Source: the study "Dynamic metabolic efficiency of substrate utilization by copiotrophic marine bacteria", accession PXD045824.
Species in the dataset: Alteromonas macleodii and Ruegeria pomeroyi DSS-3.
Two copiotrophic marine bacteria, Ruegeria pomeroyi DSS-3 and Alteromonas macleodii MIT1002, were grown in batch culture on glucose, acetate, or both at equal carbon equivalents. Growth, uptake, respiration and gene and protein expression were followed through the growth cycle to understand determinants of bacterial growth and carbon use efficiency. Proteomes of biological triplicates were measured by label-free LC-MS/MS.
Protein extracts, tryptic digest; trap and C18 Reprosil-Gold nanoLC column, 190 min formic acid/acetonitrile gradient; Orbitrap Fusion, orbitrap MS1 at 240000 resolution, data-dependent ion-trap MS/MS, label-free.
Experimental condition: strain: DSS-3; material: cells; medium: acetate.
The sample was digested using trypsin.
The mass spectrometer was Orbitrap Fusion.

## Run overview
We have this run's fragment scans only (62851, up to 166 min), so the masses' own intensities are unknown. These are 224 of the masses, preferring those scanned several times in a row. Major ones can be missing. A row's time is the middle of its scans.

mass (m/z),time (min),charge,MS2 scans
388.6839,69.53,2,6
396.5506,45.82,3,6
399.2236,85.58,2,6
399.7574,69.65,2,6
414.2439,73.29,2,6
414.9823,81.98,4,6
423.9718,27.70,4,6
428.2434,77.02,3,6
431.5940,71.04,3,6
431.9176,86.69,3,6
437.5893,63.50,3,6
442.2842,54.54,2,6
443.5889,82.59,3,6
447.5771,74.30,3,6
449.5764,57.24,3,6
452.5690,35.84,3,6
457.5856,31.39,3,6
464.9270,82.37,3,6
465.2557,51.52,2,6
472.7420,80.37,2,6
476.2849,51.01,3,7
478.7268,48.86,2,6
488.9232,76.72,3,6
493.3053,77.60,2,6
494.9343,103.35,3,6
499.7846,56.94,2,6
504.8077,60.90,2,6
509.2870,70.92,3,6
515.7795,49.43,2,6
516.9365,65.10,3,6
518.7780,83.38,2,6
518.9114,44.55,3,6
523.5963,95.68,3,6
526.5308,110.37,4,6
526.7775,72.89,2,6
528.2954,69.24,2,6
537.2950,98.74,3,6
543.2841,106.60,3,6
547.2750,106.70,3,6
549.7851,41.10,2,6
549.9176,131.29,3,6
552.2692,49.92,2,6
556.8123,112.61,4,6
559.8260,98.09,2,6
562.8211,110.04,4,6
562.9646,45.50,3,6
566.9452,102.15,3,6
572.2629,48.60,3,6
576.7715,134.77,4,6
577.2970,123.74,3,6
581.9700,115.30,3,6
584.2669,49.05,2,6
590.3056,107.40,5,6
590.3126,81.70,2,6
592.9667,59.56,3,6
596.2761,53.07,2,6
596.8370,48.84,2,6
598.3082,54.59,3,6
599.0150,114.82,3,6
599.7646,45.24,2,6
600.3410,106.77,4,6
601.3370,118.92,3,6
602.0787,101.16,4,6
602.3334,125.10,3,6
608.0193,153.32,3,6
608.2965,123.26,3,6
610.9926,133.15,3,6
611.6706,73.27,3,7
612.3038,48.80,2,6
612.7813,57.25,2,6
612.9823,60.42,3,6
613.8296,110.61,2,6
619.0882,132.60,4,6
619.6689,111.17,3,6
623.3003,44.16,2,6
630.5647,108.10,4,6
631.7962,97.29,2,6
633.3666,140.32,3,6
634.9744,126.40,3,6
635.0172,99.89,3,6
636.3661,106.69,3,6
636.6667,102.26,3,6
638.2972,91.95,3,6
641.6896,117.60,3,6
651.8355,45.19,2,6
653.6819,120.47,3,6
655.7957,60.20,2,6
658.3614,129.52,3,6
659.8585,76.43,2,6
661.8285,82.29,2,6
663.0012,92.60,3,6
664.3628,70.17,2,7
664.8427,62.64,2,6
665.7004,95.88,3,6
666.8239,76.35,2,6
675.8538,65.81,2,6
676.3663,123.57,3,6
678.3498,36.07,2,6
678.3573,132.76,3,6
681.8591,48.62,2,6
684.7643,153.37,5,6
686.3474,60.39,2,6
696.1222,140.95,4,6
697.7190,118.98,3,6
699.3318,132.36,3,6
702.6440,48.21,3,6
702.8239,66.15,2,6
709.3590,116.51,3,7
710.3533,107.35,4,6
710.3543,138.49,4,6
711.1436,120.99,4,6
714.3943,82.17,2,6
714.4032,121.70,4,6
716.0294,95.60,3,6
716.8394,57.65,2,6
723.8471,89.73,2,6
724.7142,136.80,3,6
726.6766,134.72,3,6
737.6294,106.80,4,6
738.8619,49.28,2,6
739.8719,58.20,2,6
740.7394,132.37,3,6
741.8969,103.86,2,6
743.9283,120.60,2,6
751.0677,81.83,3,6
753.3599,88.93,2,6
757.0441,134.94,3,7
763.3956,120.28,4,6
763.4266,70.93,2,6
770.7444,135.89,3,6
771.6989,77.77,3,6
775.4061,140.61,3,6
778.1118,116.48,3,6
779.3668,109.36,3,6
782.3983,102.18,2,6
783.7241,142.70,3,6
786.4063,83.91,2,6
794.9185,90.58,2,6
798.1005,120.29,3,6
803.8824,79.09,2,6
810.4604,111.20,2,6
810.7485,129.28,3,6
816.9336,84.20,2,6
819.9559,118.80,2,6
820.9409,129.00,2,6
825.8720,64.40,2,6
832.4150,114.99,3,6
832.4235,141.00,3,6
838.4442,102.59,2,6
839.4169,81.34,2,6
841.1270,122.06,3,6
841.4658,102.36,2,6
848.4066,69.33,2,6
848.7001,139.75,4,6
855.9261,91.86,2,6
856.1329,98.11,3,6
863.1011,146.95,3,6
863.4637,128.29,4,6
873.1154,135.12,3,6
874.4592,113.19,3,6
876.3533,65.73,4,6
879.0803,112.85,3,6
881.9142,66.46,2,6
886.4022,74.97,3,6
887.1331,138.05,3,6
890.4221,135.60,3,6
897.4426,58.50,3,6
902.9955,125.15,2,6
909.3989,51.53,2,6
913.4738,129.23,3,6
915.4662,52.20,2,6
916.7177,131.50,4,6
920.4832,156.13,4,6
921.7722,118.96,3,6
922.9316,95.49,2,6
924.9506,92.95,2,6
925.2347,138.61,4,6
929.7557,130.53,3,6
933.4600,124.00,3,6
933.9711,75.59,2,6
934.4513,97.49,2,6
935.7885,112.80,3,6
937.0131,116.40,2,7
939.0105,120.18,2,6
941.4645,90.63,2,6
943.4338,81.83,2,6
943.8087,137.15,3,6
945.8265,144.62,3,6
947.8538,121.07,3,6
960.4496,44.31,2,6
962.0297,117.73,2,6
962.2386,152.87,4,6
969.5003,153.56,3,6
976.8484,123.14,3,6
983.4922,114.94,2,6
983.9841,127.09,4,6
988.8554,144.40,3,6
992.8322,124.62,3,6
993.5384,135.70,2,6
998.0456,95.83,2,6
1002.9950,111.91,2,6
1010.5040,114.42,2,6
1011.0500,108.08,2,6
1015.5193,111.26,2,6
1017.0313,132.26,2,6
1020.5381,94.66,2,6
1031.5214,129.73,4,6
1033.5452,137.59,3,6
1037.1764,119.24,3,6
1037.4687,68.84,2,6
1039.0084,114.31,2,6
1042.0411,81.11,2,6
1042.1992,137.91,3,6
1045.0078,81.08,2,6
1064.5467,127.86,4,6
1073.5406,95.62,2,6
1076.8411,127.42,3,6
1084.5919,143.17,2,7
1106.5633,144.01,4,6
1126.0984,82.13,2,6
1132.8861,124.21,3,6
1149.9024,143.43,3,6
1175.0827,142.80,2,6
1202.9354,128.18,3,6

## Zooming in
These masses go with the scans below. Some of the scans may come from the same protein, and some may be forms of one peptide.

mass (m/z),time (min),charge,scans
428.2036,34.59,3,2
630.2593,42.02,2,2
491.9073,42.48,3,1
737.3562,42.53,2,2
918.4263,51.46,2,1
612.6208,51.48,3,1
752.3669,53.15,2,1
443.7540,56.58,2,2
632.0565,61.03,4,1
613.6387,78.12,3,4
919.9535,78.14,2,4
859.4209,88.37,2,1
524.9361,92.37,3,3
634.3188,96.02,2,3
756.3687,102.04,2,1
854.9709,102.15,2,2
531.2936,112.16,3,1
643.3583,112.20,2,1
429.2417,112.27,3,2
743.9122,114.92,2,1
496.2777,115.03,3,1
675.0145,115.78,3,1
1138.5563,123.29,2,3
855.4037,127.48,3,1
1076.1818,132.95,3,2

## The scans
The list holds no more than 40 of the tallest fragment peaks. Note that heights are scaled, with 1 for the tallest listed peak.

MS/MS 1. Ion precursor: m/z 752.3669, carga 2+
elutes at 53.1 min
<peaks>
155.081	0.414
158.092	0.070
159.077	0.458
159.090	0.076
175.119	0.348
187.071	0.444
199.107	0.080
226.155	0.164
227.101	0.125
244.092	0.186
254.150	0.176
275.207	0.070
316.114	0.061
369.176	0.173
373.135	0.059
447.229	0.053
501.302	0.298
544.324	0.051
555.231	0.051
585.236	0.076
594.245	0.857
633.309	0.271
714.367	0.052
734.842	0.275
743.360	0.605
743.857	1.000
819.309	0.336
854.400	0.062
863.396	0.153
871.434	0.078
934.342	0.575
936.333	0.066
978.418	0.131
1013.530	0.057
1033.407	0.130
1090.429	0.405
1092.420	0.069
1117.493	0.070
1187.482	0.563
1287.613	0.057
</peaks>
Fragment matches:
  175.119 y1+ +R
  447.229 y4+ +SQG
  633.309 y5+ +W
  863.396 y7+ +TE
  978.418 y8+ +D
  871.434 b8+
  158.092 y1-NH3+
  1117.493 y9-NH3+
  1287.613 y11-NH3+
  854.400 b8-NH3+
  743.360 p-H2O++
  743.857 p-NH3++
  159.090 immonium W
Leading candidate: QAGIRDTEWSQGR [strong]

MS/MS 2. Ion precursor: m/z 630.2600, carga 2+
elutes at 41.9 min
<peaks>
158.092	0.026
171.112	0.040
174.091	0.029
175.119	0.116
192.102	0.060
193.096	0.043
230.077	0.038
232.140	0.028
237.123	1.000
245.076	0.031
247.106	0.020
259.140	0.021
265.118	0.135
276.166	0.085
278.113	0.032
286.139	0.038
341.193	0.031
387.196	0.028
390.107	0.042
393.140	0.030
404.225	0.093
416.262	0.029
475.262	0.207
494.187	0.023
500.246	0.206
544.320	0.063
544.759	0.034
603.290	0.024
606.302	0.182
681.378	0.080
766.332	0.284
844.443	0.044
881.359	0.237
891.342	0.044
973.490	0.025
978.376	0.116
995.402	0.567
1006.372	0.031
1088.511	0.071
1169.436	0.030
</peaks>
Fragment matches:
  175.119 y1+ +R
  276.166 y2+ +T
  404.225 y3+ +Q
  475.262 y4+ +A
  606.302 y5+ +M
  766.332 y6+ +C[Carbamidomethyl]
  881.359 y7+ +D
  995.402 y8+ +N
  265.118 b2+ +TY
  494.187 b4+ +ND
  158.092 y1-NH3+
  259.140 y2-NH3+
  387.196 y3-NH3+
  978.376 y8-NH3+
  247.106 b2-H2O+
  237.123 a2+
  230.077 internal ND
  278.113 internal YN
  390.107 internal NDC[Carbamidomethyl]
  393.140 internal YND
Leading candidate: TYNDC[Carbamidomethyl]MAQTR [very strong]
Apparently also in the isolation window: AVDEYHQQLR, 2+, precursor 629.81. Ions: b2+ 171.112, b3+ 286.139, y3+ 416.262, y4+ 544.320, y5+ 681.378, y6+ 844.443, y7+ 973.490, y8+ 1088.511

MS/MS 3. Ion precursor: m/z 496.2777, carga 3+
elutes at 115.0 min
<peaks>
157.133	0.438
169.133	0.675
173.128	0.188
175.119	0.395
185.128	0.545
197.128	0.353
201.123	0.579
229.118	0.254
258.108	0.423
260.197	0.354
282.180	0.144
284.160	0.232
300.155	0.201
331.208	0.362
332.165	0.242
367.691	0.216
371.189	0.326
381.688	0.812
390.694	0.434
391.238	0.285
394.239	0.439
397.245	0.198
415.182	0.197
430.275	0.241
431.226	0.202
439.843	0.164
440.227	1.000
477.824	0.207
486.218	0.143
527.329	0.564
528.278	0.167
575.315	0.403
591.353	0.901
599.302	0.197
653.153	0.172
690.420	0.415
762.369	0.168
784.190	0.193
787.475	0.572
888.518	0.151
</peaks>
Fragment matches:
  260.197 y2+ +LK
  391.238 y3+ +M
  591.353 y5+ +SL
  690.420 y6+ +V
  787.475 y7+ +P
  394.239 y7++
  888.518 y8+ +T
  185.128 b2+ +LA
  371.189 b4+ +AD
  599.302 b6+ +LD
  157.133 a2+
  258.108 internal AAD
  284.160 internal PVS
  300.155 internal ADL
  332.165 internal SLM
  397.245 internal PVSL
  415.182 internal ADLD
Leading candidate: LAADLDTPVSLMLK [very strong]

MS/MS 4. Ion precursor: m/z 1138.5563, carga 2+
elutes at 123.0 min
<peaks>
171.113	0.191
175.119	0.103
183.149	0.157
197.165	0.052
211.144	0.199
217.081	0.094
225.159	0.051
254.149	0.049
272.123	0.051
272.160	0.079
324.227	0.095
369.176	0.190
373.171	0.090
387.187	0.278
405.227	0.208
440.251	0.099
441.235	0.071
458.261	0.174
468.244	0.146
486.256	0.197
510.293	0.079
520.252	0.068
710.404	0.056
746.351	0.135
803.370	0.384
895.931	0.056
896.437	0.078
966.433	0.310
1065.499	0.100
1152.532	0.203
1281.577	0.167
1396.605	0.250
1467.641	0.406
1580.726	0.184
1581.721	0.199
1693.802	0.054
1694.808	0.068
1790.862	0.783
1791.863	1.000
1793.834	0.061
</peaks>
Fragment matches:
  175.119 y1+ +R
  405.227 y3+ +MV
  520.252 y4+ +D
  746.351 y6+ +PE
  803.370 y7+ +G
  966.433 y8+ +Y
  1065.499 y9+ +V
  1152.532 y10+ +S
  1281.577 y11+ +E
  1396.605 y12+ +D
  1467.641 y13+ +A
  1580.726 y14+ +L
  1693.802 y15+ +L
  1790.862 y16+ +P
  895.931 y16++
  171.113 b2+ +GL
  272.160 b3+ +T
  387.187 b4+ +D
  486.256 b5+ +V
  254.149 b3-H2O+
  369.176 b4-H2O+
  468.244 b5-H2O+
  458.261 a5+
  183.149 internal PL-CO
  211.144 internal PL
  217.081 internal TD
  324.227 internal PLL
  510.293 internal PLLAD
  896.437 y16++ M+1
  1581.721 y14+ M+1
  1694.808 y15+ M+1
  1791.863 y16+ M+1
Leading candidate: GLTDVPLLADESVYGPEDMVR [very strong]

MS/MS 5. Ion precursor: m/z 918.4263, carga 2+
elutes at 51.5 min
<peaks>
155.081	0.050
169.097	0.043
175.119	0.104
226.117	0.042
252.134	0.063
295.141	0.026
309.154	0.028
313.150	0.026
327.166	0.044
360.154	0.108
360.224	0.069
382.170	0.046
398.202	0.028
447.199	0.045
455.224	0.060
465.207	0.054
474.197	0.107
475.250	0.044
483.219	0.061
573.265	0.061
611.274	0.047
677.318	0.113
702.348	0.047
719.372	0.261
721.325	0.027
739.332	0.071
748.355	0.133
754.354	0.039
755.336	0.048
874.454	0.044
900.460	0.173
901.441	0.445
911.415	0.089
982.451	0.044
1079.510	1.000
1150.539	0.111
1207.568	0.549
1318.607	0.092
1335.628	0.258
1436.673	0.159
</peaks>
Fragment matches:
  175.119 y1+ +R
  677.318 y7+
  748.355 y8+ +A
  911.415 y9+ +Y
  982.451 y10+ +A
  1079.510 y11+ +P
  1150.539 y12+ +A
  1207.568 y13+ +G
  1335.628 y14+ +Q
  1436.673 y15+ +T
  754.354 y16++ +A
  1318.607 y14-NH3+
  382.170 b5-H2O+
  483.219 b6-H2O+
  611.274 b7-H2O+
  739.332 b9-H2O+
  155.081 internal GP
  169.097 internal PA
  226.117 internal GPA
  313.150 internal SGPA
  327.166 internal GPAT
  398.202 internal PATQ
  455.224 internal PATQG
Leading candidate: SSGPATQGAPAYAGSAASER [very strong]

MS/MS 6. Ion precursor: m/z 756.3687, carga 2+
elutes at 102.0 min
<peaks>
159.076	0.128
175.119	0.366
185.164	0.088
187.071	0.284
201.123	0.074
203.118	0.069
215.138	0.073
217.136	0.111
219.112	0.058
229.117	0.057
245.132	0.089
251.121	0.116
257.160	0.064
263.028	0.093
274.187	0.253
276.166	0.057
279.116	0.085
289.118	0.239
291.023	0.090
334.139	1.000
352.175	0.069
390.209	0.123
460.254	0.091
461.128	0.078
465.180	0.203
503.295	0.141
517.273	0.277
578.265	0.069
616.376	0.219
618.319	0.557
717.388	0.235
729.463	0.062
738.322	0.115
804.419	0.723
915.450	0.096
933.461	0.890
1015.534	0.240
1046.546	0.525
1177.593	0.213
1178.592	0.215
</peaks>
Fragment matches:
  175.119 y1+ +R
  274.187 y2+ +V
  460.254 y4+ +GE
  517.273 y5+ +G
  618.319 y6+ +T
  717.388 y7+ +V
  804.419 y8+ +S
  933.461 y9+ +E
  1046.546 y10+ +L
  1177.593 y11+ +M
  187.071 b2+ +DA
  334.139 b3+ +F
  465.180 b4+ +M
  578.265 b5+ +L
  257.160 y2-NH3+
  915.450 y9-H2O+
  159.076 a2+
  201.123 internal VT
  217.136 internal ML-CO
  219.112 internal AF
  229.117 internal EV
  245.132 internal ML
  251.121 internal FM-CO
  279.116 internal FM
  1178.592 y11+ M+1
Leading candidate: DAFMLESVTGGEVR isolated at M+1 [very strong]

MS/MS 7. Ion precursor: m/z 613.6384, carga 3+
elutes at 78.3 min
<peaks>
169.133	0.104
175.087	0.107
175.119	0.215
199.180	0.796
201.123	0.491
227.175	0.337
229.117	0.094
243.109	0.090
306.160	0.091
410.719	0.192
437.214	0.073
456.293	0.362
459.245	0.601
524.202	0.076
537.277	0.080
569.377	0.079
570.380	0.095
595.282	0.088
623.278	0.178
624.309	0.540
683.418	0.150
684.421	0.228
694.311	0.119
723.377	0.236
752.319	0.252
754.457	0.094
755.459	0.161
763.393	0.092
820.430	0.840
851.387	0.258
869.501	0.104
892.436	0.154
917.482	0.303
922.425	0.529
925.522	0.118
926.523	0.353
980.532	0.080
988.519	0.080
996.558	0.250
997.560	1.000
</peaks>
Fragment matches:
  175.119 y1+ +R
  537.277 y4+ +NFT
  624.309 y5+ +S
  723.377 y6+ +V
  820.430 y7+ +P
  410.719 y7++
  917.482 y8+ +P
  459.245 y8++
  988.519 y9+ +A
  229.117 b2+ +DL
  623.278 b6+
  752.319 b7+ +E
  851.387 b8+ +V
  922.425 b9+ +A
  201.123 a2+
  595.282 a6+
  437.214 internal AHEV
Leading candidate: DLGEAHEVAPPVSNFTR [very strong]

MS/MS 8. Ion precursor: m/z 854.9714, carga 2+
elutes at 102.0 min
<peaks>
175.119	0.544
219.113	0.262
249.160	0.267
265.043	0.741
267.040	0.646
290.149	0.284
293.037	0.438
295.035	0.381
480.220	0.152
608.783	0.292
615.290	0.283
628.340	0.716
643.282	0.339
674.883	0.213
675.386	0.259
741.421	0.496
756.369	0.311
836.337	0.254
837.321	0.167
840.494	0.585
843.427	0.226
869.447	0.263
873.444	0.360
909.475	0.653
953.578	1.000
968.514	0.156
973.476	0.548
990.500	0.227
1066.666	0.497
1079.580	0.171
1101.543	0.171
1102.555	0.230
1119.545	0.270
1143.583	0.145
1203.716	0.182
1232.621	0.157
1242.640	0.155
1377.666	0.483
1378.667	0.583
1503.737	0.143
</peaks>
Fragment matches:
  175.119 y1+ +R
  628.340 y5+
  741.421 y6+ +I
  840.494 y7+ +V
  953.578 y8+ +L
  1066.666 y9+ +L
  1203.716 y10+ +H
  643.282 b5+
  756.369 b6+ +L
  869.447 b7+ +L
  968.514 b8+ +V
  249.160 a2+
  615.290 a5+
  480.220 internal INDH
Leading candidate: YINDHLLVIPNIER [very strong]
Apparently also in the isolation window: QPVEAADLTHGDVIEFGEQGPLSR, 3+, precursor 855.76. Ions: y8+ 843.427, y9+ 990.500, b11+ 1119.545, y11+ 1232.621, y14+ 1503.737

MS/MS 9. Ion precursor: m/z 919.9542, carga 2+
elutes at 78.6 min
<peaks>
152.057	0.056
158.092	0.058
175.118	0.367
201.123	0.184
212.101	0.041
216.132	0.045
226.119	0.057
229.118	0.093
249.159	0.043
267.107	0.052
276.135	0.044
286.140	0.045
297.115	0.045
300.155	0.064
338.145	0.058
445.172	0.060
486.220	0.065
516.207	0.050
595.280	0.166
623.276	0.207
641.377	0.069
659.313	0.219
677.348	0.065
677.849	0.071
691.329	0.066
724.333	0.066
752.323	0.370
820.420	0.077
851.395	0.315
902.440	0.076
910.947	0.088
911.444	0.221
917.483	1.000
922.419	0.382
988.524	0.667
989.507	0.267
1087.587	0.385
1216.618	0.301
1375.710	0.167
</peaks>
The same neutral mass as scan 7, at another charge and at about the same time. The peaks in common include that scan's b6+, b7+, b8+, b9+, y1+, y7+, y8+ and y9+.
Fragment matches:
  175.118 y1+ +R
  820.420 y7+
  917.483 y8+ +P
  988.524 y9+ +A
  1087.587 y10+ +V
  1216.618 y11+ +E
  677.348 y12++ +H
  229.118 b2+ +DL
  286.140 b3+ +G
  486.220 b5+ +EA
  623.276 b6+ +H
  752.323 b7+ +E
  851.395 b8+ +V
  922.419 b9+ +A
  158.092 y1-NH3+
  201.123 a2+
  595.280 a6+
  910.947 p-H2O++
  911.444 p-NH3++
  267.107 internal HE
  300.155 internal LGE
  338.145 internal EAH
  677.849 y12++ M+1
Leading candidate: DLGEAHEVAPPVSNFTR [very strong]

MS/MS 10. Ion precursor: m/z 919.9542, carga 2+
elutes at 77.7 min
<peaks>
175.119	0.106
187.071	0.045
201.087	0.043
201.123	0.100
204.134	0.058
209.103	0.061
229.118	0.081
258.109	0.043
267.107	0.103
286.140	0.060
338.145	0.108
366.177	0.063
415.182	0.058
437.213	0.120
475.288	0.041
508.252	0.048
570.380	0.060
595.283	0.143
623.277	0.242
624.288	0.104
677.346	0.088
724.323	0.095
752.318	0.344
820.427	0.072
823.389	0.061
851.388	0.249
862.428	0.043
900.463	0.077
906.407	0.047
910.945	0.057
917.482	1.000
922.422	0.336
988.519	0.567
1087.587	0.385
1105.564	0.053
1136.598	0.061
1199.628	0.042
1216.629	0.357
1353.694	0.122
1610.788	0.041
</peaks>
Same precursor as scan 9. Recurring here: that scan's b9+, y1+, y7+, y8+, y9+, y10+, y11+ and y12++.
Fragment matches:
  175.119 y1+ +R
  820.427 y7+
  917.482 y8+ +P
  988.519 y9+ +A
  1087.587 y10+ +V
  1216.629 y11+ +E
  1353.694 y12+ +H
  677.346 y12++
  1610.788 y15+ +GEA
  229.118 b2+ +DL
  286.140 b3+ +G
  415.182 b4+ +E
  623.277 b6+ +AH
  752.318 b7+ +E
  851.388 b8+ +V
  922.422 b9+ +A
  900.463 y8-NH3+
  201.123 a2+
  595.283 a6+
  724.323 a7+
  823.389 a8+
  910.945 p-H2O++
  187.071 internal GE
  201.087 internal EA
  209.103 internal AH
  258.109 internal GEA
  267.107 internal HE
  338.145 internal EAH
  366.177 internal HEV
  437.213 internal AHEV
Leading candidate: DLGEAHEVAPPVSNFTR [very strong]

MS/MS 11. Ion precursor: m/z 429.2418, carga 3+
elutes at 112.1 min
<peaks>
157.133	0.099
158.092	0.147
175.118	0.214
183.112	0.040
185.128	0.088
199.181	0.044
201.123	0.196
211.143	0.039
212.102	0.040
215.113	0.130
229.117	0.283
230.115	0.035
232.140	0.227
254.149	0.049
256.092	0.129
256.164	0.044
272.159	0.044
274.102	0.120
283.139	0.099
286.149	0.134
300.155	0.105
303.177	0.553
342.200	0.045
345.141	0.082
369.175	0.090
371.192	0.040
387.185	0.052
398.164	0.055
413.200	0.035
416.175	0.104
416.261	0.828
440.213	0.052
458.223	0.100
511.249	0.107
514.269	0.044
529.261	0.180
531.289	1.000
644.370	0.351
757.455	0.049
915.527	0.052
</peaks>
Fragment matches:
  175.118 y1+ +R
  232.140 y2+ +G
  303.177 y3+ +A
  416.261 y4+ +L
  531.289 y5+ +D
  644.370 y6+ +L
  757.455 y7+ +L
  915.527 y9+ +SA
  256.164 b3+ +AAL
  371.192 b4+ +D
  458.223 b5+ +S
  529.261 b6+ +A
  158.092 y1-NH3+
  215.113 y2-NH3+
  286.149 y3-NH3+
  440.213 b5-H2O+
  511.249 b6-H2O+
  157.133 internal AL-CO
  185.128 internal AL
  201.123 internal LD-CO
  229.117 internal LD
  254.149 internal SAL-H2O
  256.092 internal DSA-H2O
  272.159 internal SAL
  274.102 internal DSA
  300.155 internal ALD
  342.200 internal LLD
  387.185 internal ALDS
Leading candidate: AALDSALLDLAGR [very strong]

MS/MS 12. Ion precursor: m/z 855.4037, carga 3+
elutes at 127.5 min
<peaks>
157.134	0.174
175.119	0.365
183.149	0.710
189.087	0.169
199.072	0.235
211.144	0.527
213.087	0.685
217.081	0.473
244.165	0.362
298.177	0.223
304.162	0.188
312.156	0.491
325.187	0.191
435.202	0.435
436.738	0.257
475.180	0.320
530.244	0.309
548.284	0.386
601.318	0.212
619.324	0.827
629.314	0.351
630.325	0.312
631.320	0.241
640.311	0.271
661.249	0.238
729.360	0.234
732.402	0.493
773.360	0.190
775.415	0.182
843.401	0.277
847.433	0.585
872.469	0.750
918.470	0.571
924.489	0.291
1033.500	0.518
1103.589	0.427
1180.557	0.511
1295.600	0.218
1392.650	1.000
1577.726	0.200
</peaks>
Fragment matches:
  175.119 y1+ +R
  304.162 y2+ +E
  435.202 y3+ +M
  548.284 y4+ +L
  619.324 y5+ +A
  732.402 y6+ +I
  847.433 y7+ +D
  918.470 y8+ +A
  1033.500 y9+ +D
  1180.557 y10+ +F
  1295.600 y11+ +D
  1392.650 y12+ +P
  1577.726 y14+ +AN
  217.081 b2+ +DT
  601.318 y5-H2O+
  199.072 b2-H2O+
  312.156 b3-H2O+
  189.087 a2+
  183.149 internal IP-CO
  211.144 internal IP
  213.087 internal PD
  298.177 internal PLS
  475.180 internal PDFD
  661.249 internal PDFDAD
Leading candidate: DTIPLSC[Carbamidomethyl]SIANPDFDADIALMER [very strong]

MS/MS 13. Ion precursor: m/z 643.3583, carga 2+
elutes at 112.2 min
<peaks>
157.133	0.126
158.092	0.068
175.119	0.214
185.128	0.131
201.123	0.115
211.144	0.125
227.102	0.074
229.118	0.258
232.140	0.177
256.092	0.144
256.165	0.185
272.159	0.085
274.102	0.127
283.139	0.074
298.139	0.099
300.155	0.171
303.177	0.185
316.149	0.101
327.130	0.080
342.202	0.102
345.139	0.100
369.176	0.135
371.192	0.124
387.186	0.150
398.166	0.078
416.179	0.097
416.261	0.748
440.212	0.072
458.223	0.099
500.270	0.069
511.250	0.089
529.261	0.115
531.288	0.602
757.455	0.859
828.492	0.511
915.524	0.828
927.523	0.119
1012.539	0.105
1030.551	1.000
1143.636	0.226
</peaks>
Same neutral mass as scan 11, in a different charge state and at about the same time. The peaks in common include that scan's b6+, y1+, y2+, y3+, y4+, y5+, y7+ and y9+.
Fragment matches:
  175.119 y1+ +R
  232.140 y2+ +G
  303.177 y3+ +A
  416.261 y4+ +L
  531.288 y5+ +D
  757.455 y7+ +LL
  828.492 y8+ +A
  915.524 y9+ +S
  1030.551 y10+ +D
  1143.636 y11+ +L
  256.165 b3+ +AAL
  371.192 b4+ +D
  458.223 b5+ +S
  529.261 b6+ +A
  158.092 y1-NH3+
  1012.539 y10-H2O+
  440.212 b5-H2O+
  511.250 b6-H2O+
  157.133 internal AL-CO
  185.128 internal AL
  201.123 internal LD-CO
  229.118 internal LD
  256.092 internal DSA-H2O
  272.159 internal SAL
  274.102 internal DSA
  298.139 internal LDS-H2O
  300.155 internal ALD
  316.149 internal LDS
  342.202 internal LLD
  387.186 internal ALDS
Leading candidate: AALDSALLDLAGR [very strong]

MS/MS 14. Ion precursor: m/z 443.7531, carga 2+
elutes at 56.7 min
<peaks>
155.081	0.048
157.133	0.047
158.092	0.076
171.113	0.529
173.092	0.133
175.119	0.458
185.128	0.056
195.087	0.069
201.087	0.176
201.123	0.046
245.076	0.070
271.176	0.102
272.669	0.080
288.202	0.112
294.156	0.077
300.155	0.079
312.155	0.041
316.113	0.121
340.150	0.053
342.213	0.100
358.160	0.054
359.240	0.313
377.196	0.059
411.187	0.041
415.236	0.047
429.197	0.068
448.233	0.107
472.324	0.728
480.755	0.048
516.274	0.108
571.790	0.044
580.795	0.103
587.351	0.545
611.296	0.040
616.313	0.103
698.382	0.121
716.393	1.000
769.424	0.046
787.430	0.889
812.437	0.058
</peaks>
Fragment matches:
  175.119 y1+ +R
  288.202 y2+ +L
  359.240 y3+ +A
  472.324 y4+ +I
  587.351 y5+ +D
  716.393 y6+ +E
  787.430 y7+ +A
  171.113 b2+ +VA
  300.155 b3+ +E
  158.092 y1-NH3+
  271.176 y2-NH3+
  342.213 y3-NH3+
  698.382 y6-H2O+
  769.424 y7-H2O+
  157.133 internal IA-CO
  173.092 internal AE-CO
  185.128 internal IA
  201.087 internal AE
  245.076 internal ED
  316.113 internal AED
  340.150 internal EDI-H2O
  358.160 internal EDI
  429.197 internal AEDI
Leading candidate: VAEDIALR [very strong]

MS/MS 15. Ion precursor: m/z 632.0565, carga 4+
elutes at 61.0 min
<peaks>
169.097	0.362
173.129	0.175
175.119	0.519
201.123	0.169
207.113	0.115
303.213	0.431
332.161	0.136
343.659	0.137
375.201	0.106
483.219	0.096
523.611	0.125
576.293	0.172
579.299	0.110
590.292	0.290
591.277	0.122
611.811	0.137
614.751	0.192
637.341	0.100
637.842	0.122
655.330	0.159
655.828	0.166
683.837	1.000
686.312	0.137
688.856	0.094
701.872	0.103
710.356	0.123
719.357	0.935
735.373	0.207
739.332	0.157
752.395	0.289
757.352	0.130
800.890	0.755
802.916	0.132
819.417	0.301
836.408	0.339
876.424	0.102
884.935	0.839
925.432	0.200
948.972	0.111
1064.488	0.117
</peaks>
Fragment matches:
  175.119 y1+ +R
  303.213 y2+ +K
  576.293 y9++
  611.811 y10++ +A
  655.330 y11++ +S
  683.837 y12++ +G
  719.357 y13++ +A
  800.890 y14++ +Y
  836.408 y15++ +A
  884.935 y16++ +P
  590.292 y16+++
  948.972 y18++ +GA
  686.312 b8+
  757.352 b9+ +A
  925.432 b11+ +PA
  710.356 y13-H2O++
  876.424 y16-NH3++
  483.219 b6-H2O+
  739.332 b9-H2O+
  169.097 internal PA
  332.161 internal PAY
  655.828 y11++ M+1
Leading candidate: SSGPATQGAPAYAGSAASERFEEKR [very strong]

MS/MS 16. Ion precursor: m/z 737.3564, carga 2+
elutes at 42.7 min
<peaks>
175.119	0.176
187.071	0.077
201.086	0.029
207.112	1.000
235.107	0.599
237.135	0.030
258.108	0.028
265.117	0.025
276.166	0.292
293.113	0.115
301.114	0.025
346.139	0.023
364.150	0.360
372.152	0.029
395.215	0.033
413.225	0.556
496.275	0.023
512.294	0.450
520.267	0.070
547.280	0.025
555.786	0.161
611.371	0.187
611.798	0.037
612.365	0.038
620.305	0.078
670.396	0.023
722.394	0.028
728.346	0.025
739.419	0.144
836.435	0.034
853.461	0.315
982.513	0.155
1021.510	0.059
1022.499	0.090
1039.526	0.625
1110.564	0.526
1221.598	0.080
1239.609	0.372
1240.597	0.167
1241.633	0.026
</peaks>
Fragment matches:
  175.119 y1+ +R
  276.166 y2+ +T
  413.225 y3+ +H
  512.294 y4+ +V
  739.419 y6+ +QV
  853.461 y7+ +N
  982.513 y8+ +E
  1039.526 y9+ +G
  520.267 y9++
  1110.564 y10+ +A
  555.786 y10++
  1239.609 y11+ +E
  620.305 y11++
  235.107 b2+ +AY
  364.150 b3+ +E
  395.215 y3-H2O+
  722.394 y6-NH3+
  836.435 y7-NH3+
  1021.510 y9-H2O+
  1022.499 y9-NH3+
  1221.598 y11-H2O+
  611.798 y11-NH3++
  346.139 b3-H2O+
  207.112 a2+
  728.346 p-H2O++
  187.071 internal GE
  201.086 internal EA
  237.135 internal VH
  258.108 internal EAG
  265.117 internal YE-CO
  293.113 internal YE
  301.114 internal GEN
  372.152 internal ENQ
Leading candidate: AYEAGENQVVHTR [very strong]

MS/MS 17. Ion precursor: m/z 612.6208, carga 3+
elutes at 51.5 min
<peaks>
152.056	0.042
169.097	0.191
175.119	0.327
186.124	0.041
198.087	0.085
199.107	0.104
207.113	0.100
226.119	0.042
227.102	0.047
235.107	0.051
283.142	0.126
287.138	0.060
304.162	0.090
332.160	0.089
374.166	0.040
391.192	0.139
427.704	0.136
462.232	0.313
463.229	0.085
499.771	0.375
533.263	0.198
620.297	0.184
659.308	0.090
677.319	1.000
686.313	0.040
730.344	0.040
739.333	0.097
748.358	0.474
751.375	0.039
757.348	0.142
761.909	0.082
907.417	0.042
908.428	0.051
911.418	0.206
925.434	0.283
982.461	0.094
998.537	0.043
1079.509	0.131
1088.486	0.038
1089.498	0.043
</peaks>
Same neutral mass as scan 5, at another charge and at about the same time. Shared peaks include scan 5's y1+, y7+, y8+, y9+, y10+ and y11+.
Fragment matches:
  175.119 y1+ +R
  304.162 y2+ +E
  391.192 y3+ +S
  462.232 y4+ +A
  533.263 y5+ +A
  620.297 y6+ +S
  677.319 y7+ +G
  748.358 y8+ +A
  911.418 y9+ +Y
  982.461 y10+ +A
  1079.509 y11+ +P
  686.313 b8+
  757.348 b9+ +A
  925.434 b11+ +PA
  1088.486 b12+ +Y
  287.138 y2-NH3+
  374.166 y3-NH3+
  659.308 y7-H2O+
  730.344 y8-H2O+
  739.333 b9-H2O+
  907.417 b11-H2O+
  169.097 internal PA
  207.113 internal AY-CO
  226.119 internal GPA
  235.107 internal AY
  332.160 internal PAY
  1089.498 b12+ M+1
Leading candidate: SSGPATQGAPAYAGSAASER [very strong]

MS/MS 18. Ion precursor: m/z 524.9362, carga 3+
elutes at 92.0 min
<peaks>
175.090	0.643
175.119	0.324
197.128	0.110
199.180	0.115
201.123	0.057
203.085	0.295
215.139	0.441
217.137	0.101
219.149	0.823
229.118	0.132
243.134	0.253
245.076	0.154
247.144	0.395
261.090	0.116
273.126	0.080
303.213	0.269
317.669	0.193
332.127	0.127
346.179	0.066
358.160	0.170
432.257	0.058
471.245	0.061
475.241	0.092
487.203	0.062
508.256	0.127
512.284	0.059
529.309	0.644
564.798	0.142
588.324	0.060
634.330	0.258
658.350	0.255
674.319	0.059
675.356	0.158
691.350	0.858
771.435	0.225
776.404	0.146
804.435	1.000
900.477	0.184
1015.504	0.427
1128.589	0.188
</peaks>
Fragment matches:
  175.119 y1+ +R
  303.213 y2+ +K
  432.257 y3+ +E
  529.309 y4+ +P
  658.350 y5+ +E
  771.435 y6+ +L
  900.477 y7+ +E
  1015.504 y8+ +D
  508.256 y8++
  1128.589 y9+ +I
  564.798 y9++
  203.085 b2+ +AM
  332.127 b3+ +E
  512.284 y4-NH3+
  175.090 a2+
  358.160 internal IDE
  471.245 internal EIID
  487.203 internal DELE
Leading candidate: AMEIIDELEPEKR [very strong]

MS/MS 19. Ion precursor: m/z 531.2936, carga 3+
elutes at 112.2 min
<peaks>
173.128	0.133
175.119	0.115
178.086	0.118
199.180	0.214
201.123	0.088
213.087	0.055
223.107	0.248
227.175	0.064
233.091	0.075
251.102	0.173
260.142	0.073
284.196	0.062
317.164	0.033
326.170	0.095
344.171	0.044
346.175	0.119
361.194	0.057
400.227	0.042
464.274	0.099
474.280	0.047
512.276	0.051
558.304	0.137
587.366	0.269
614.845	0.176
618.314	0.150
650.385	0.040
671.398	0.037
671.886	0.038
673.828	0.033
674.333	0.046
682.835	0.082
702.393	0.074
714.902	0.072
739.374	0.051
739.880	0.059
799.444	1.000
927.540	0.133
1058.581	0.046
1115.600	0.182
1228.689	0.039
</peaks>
Fragment matches:
  175.119 y1+ +R
  361.194 y2+ +W
  474.280 y3+ +I
  587.366 y4+ +L
  702.393 y5+ +D
  799.444 y6+ +P
  400.227 y6++
  927.540 y7+ +K
  464.274 y7++
  1058.581 y8+ +M
  1115.600 y9+ +G
  558.304 y9++
  1228.689 y10+ +I
  614.845 y10++
  714.902 y12++ +SI
  251.102 b2+ +YS
  344.171 y2-NH3+
  233.091 b2-H2O+
  346.175 b3-H2O+
  223.107 a2+
  173.128 internal SI-CO
  199.180 internal II-CO
  201.123 internal SI
  213.087 internal PD
  227.175 internal II
  260.142 internal MK
  284.196 internal IIG
  317.164 internal GMK
  326.170 internal PDL
Leading candidate: YSIIGMKPDLIWR [very strong]

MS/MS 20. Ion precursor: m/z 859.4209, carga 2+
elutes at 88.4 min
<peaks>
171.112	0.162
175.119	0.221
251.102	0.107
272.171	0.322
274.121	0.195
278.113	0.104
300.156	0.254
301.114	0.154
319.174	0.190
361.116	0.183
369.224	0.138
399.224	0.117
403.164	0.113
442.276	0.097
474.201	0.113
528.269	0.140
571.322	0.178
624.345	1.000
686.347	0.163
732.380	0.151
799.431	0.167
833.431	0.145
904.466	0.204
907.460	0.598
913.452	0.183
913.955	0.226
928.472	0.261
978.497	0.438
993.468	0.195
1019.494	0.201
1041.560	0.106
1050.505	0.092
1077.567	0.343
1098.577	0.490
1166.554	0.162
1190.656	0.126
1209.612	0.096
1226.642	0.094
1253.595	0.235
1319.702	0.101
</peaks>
Fragment matches:
  175.119 y1+ +R
  272.171 y2+ +P
  442.276 y4+ +AV
  571.322 y5+ +E
  686.347 y6+ +D
  799.431 y7+ +I
  928.472 y8+ +E
  1041.560 y9+ +L
  1098.577 y10+ +G
  1226.642 y11+ +Q
  1209.612 y11-NH3+
  474.201 b4-H2O+
Leading candidate: VDYNQGLEIDEAVPR [very strong]
Apparently also in the isolation window: GLEVEIVAPADPSAPPR, 2+, precursor 859.46. Ions: b2+ 171.112, b3+ 300.156, y3+ 369.224, b4+ 399.224, b5+ 528.269, y6+ 624.345, y9+ 907.460, y10+ 978.497, y11+ 1077.567, y12+ 1190.656, y13+ 1319.702

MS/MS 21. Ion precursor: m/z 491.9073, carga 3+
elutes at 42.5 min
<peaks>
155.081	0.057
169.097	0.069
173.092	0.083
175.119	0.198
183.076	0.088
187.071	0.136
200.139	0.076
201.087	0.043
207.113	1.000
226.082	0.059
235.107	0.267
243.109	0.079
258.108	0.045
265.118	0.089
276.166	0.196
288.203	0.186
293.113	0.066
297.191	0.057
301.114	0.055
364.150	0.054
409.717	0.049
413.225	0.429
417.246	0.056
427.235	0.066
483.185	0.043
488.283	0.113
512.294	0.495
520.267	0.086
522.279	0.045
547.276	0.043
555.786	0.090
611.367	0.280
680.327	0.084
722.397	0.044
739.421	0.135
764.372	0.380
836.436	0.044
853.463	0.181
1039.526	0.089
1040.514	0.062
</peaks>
Same neutral mass as scan 16, at another charge and at about the same time. Recurring here: scan 16's y2+, y3+, y4+, y6+, y7+, y9+, y9++ and y10++.
Fragment matches:
  175.119 y1+ +R
  276.166 y2+ +T
  413.225 y3+ +H
  512.294 y4+ +V
  611.367 y5+ +V
  739.421 y6+ +Q
  853.463 y7+ +N
  427.235 y7++
  1039.526 y9+ +GE
  520.267 y9++
  555.786 y10++ +A
  235.107 b2+ +AY
  364.150 b3+ +E
  722.397 y6-NH3+
  836.436 y7-NH3+
  547.276 y10-NH3++
  173.092 internal EA-CO
  183.076 internal EA-H2O
  187.071 internal GE
  201.087 internal EA
  243.109 internal NQ
  258.108 internal EAG
  265.118 internal YE-CO
  293.113 internal YE
  301.114 internal GEN
Leading candidate: AYEAGENQVVHTR [very strong]

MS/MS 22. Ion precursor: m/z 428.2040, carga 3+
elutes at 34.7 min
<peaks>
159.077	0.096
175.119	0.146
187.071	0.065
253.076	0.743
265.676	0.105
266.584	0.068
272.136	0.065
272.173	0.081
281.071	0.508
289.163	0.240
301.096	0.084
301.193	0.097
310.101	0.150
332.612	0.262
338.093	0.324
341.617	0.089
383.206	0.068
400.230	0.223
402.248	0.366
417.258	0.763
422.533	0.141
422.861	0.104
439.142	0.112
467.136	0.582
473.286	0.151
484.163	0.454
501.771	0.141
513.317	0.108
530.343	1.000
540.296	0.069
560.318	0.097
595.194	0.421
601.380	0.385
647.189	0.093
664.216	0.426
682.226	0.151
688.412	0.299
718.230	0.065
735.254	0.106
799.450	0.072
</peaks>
Fragment matches: none made
Leading candidate: no peptide assigned

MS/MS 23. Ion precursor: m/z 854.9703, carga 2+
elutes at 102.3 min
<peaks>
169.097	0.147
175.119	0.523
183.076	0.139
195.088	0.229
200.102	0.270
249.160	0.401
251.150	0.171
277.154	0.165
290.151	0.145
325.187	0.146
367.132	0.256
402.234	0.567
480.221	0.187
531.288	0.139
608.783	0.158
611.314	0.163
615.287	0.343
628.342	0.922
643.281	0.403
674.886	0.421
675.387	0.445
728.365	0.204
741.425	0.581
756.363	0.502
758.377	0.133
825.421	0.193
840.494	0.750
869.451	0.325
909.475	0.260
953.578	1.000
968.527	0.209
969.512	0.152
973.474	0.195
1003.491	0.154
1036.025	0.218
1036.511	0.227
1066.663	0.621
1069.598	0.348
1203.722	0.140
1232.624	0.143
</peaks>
Same precursor as scan 8 and at about the same time. The peaks in common include that scan's b8+, y1+, y5+, y6+, y7+, y8+, y9+ and y10+.
Fragment matches:
  175.119 y1+ +R
  531.288 y4+ +NIE
  628.342 y5+ +P
  741.425 y6+ +I
  840.494 y7+ +V
  953.578 y8+ +L
  1066.663 y9+ +L
  1203.722 y10+ +H
  277.154 b2+ +YI
  643.281 b5+ +NDH
  756.363 b6+ +L
  869.451 b7+ +L
  968.527 b8+ +V
  611.314 y5-NH3+
  249.160 a2+
  615.287 a5+
  251.150 internal HL
  325.187 internal IPN
  480.221 internal INDH
Leading candidate: YINDHLLVIPNIER [very strong]

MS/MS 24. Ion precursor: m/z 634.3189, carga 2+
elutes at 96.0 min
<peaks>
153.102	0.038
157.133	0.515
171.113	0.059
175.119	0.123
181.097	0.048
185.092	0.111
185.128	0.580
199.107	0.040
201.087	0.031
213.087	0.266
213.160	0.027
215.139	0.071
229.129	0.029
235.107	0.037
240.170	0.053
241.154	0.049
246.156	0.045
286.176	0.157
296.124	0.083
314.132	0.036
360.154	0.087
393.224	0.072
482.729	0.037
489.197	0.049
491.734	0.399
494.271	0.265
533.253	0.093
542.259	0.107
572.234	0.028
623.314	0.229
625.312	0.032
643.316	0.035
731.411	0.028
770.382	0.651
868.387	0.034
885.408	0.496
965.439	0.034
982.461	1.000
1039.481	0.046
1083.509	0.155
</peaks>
Fragment matches:
  175.119 y1+ +R
  246.156 y2+ +A
  393.224 y3+ +F
  494.271 y4+ +T
  623.314 y5+ +E
  770.382 y6+ +F
  885.408 y7+ +D
  982.461 y8+ +P
  491.734 y8++
  1083.509 y9+ +T
  542.259 y9++
  185.128 b2+ +AL
  286.176 b3+ +T
  229.129 y2-NH3+
  868.387 y7-NH3+
  965.439 y8-NH3+
  482.729 y8-H2O++
  533.253 y9-H2O++
  157.133 a2+
  625.312 p-H2O++
  171.113 internal TP-CO
  181.097 internal TP-H2O
  185.092 internal PD-CO
  199.107 internal TP
  213.087 internal PD
  215.139 internal LT
  296.124 internal TPD-H2O
  314.132 internal TPD
  360.154 internal PDF
  489.197 internal PDFE
Leading candidate: ALTPDFETFAR [very strong]

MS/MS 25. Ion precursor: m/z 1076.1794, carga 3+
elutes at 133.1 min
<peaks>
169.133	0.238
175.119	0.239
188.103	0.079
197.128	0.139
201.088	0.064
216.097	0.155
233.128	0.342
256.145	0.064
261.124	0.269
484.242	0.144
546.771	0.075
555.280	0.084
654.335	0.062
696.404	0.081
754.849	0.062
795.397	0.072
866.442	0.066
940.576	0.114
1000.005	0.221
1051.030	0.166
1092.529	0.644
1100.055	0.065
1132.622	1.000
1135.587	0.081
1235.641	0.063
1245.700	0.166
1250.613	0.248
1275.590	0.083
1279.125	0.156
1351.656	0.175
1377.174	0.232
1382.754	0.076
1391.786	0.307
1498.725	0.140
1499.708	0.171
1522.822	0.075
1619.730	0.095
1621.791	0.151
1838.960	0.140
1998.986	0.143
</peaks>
Fragment matches:
  175.119 y1+ +R
  795.397 y7+
  866.442 y8+ +A
  1092.529 y10+ +PE
  546.771 y10++
  1250.613 y12+ +GT
  1351.656 y13+ +T
  1498.725 y14+ +F
  1275.590 b14+
Leading candidate: LVAEGGAEGFGEASPWAVFTGTPEASYAALDR [strong]

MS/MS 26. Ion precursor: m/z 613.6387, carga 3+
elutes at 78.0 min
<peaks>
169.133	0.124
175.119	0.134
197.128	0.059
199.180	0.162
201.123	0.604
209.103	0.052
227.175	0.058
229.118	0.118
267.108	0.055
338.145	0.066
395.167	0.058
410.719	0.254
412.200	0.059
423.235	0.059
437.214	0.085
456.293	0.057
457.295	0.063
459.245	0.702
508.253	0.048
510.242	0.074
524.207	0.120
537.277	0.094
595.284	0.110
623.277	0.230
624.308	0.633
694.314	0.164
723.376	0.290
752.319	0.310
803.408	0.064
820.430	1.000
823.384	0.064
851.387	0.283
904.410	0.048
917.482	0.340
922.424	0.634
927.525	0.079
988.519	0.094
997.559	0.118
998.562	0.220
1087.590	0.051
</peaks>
Same neutral mass as scan 9, at another charge. The peaks in common include that scan's b7+, b8+, b9+, y1+, y7+, y8+, y9+ and y10+.
Fragment matches:
  175.119 y1+ +R
  423.235 y3+ +FT
  537.277 y4+ +N
  624.308 y5+ +S
  723.376 y6+ +V
  820.430 y7+ +P
  410.719 y7++
  917.482 y8+ +P
  459.245 y8++
  988.519 y9+ +A
  1087.590 y10+ +V
  229.118 b2+ +DL
  623.277 b6+
  752.319 b7+ +E
  851.387 b8+ +V
  922.424 b9+ +A
  510.242 b10++ +P
  803.408 y7-NH3+
  904.410 b9-H2O+
  201.123 a2+
  595.284 a6+
  169.133 internal PV-CO
  197.128 internal PV
  209.103 internal AH
  267.108 internal HE
  338.145 internal EAH
  395.167 internal GEAH
  437.214 internal AHEV
Leading candidate: DLGEAHEVAPPVSNFTR [very strong]

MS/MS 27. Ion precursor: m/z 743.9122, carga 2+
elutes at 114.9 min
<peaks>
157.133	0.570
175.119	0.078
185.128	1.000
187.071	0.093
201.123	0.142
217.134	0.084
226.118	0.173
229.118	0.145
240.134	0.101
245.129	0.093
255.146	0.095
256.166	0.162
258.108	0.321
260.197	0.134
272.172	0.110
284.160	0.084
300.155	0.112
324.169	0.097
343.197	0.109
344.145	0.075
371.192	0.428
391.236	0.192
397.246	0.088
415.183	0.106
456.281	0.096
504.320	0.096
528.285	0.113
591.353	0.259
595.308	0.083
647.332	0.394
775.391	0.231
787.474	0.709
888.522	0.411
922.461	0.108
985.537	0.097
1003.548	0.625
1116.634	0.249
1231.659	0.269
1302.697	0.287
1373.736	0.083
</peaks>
The same neutral mass as scan 3, in a different charge state and at about the same time. Shared peaks include that scan's b2+, b4+, y2+, y3+, y5+, y7+ and y8+.
Fragment matches:
  260.197 y2+ +LK
  391.236 y3+ +M
  504.320 y4+ +L
  591.353 y5+ +S
  787.474 y7+ +PV
  888.522 y8+ +T
  1003.548 y9+ +D
  1116.634 y10+ +L
  1231.659 y11+ +D
  1302.697 y12+ +A
  1373.736 y13+ +A
  185.128 b2+ +LA
  256.166 b3+ +A
  371.192 b4+ +D
  985.537 y9-H2O+
  157.133 a2+
  343.197 a4+
  187.071 internal AD
  201.123 internal SL
  229.118 internal DL
  245.129 internal LM
  258.108 internal AAD
  284.160 internal PVS
  300.155 internal ADL
  344.145 internal DLD
  397.246 internal PVSL
  415.183 internal ADLD
  528.285 internal PVSLM
Leading candidate: LAADLDTPVSLMLK [very strong]

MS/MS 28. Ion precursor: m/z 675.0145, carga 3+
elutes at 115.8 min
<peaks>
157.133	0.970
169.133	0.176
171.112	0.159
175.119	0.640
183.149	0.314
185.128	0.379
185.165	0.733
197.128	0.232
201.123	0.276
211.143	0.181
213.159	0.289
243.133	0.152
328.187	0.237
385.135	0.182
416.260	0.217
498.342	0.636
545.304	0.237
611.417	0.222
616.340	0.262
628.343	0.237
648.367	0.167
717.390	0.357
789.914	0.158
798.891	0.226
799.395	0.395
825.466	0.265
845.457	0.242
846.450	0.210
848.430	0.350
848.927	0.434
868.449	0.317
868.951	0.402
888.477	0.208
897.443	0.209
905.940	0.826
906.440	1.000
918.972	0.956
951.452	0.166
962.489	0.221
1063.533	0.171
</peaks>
Fragment matches:
  175.119 y1+ +R
  628.343 y5+
  798.891 y13++
  848.430 y14++ +V
  905.940 y15++ +D
  962.489 y16++ +L
  213.159 b2+ +VL
  328.187 b3+ +D
  897.443 y15-NH3++
  185.165 a2+
  799.395 y13++ M+1
  848.927 y14++ M+1
  906.440 y15++ M+1
Leading candidate: VLDVAQFQPDFIEQPVR with a sodium ion in place of a proton (+21.982 Da) (unlocalised) [weak]

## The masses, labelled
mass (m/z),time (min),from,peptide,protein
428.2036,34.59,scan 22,no label,-
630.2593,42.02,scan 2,TYNDC[Carbamidomethyl]MAQTR,Uncharacterized protein (Q5LRF0)
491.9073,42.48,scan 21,AYEAGENQVVHTR,trpE
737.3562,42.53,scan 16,AYEAGENQVVHTR,trpE
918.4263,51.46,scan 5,SSGPATQGAPAYAGSAASER,Uncharacterized protein (Q5LRF0)
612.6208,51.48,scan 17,SSGPATQGAPAYAGSAASER,Uncharacterized protein (Q5LRF0)
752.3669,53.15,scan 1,QAGIRDTEWSQGR,Uncharacterized protein (Q5LRF0)
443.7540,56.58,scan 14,VAEDIALR,Transcription regulator AsnC/Lrp ligand binding domain-containing protein (Q5LU91)
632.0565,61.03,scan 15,SSGPATQGAPAYAGSAASERFEEKR,Uncharacterized protein (Q5LRF0)
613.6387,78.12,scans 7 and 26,DLGEAHEVAPPVSNFTR,trpE
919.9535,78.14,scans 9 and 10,DLGEAHEVAPPVSNFTR,trpE
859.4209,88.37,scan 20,VDYNQGLEIDEAVPR,catB
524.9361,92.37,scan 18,AMEIIDELEPEKR,trpE
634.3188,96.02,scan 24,ALTPDFETFAR,trpE
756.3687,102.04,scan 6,DAFMLESVTGGEVR isolated at M+1,trpE
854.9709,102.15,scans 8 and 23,YINDHLLVIPNIER,Transcription regulator AsnC/Lrp ligand binding domain-containing protein (Q5LU91)
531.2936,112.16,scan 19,YSIIGMKPDLIWR,trpE
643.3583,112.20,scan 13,AALDSALLDLAGR,catB
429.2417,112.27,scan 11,AALDSALLDLAGR,catB
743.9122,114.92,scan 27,LAADLDTPVSLMLK,trpE
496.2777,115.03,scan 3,LAADLDTPVSLMLK,trpE
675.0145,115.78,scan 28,VLDVAQFQPDFIEQPVR + a sodium ion in place of a proton (+21.982 Da) (site open) (only a guess),"catB, if the peptide is right"
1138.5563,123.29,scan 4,GLTDVPLLADESVYGPEDMVR,catB
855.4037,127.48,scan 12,DTIPLSC[Carbamidomethyl]SIANPDFDADIALMER,catB
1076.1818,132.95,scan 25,LVAEGGAEGFGEASPWAVFTGTPEASYAALDR,catB

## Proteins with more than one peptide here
- Scans 1, 2, 5, 15 and 17: 4 peptides of Uncharacterized protein (SPO2180, Q5LRF0). These scans cover residues 32-44, 60-84 and 92-101 of its 101 residues.
- Scans 3, 6, 7, 9, 10, 16, 18, 19, 21, 24, 26 and 27: 7 peptides of Anthranilate synthase component 1 (trpE, Q5LRI2). These scans cover residues 2-39, 46-59, 62-74, 214-230 and 415-427 of its 503 residues.
- Scans 4, 11, 12, 13, 20 and 25: 5 peptides of Muconate cycloisomerase I (catB, Q5LM96). These scans cover residues 43-74, 107-119, 135-157, 196-210 and 239-259 of its 376 residues. Scan 28 may belong here too.
- Scans 8, 14 and 23: 2 peptides of Transcription regulator AsnC/Lrp ligand binding domain-containing protein (SPO1164, Q5LU91). These scans cover residues 35-42 and 72-85 of its 95 residues.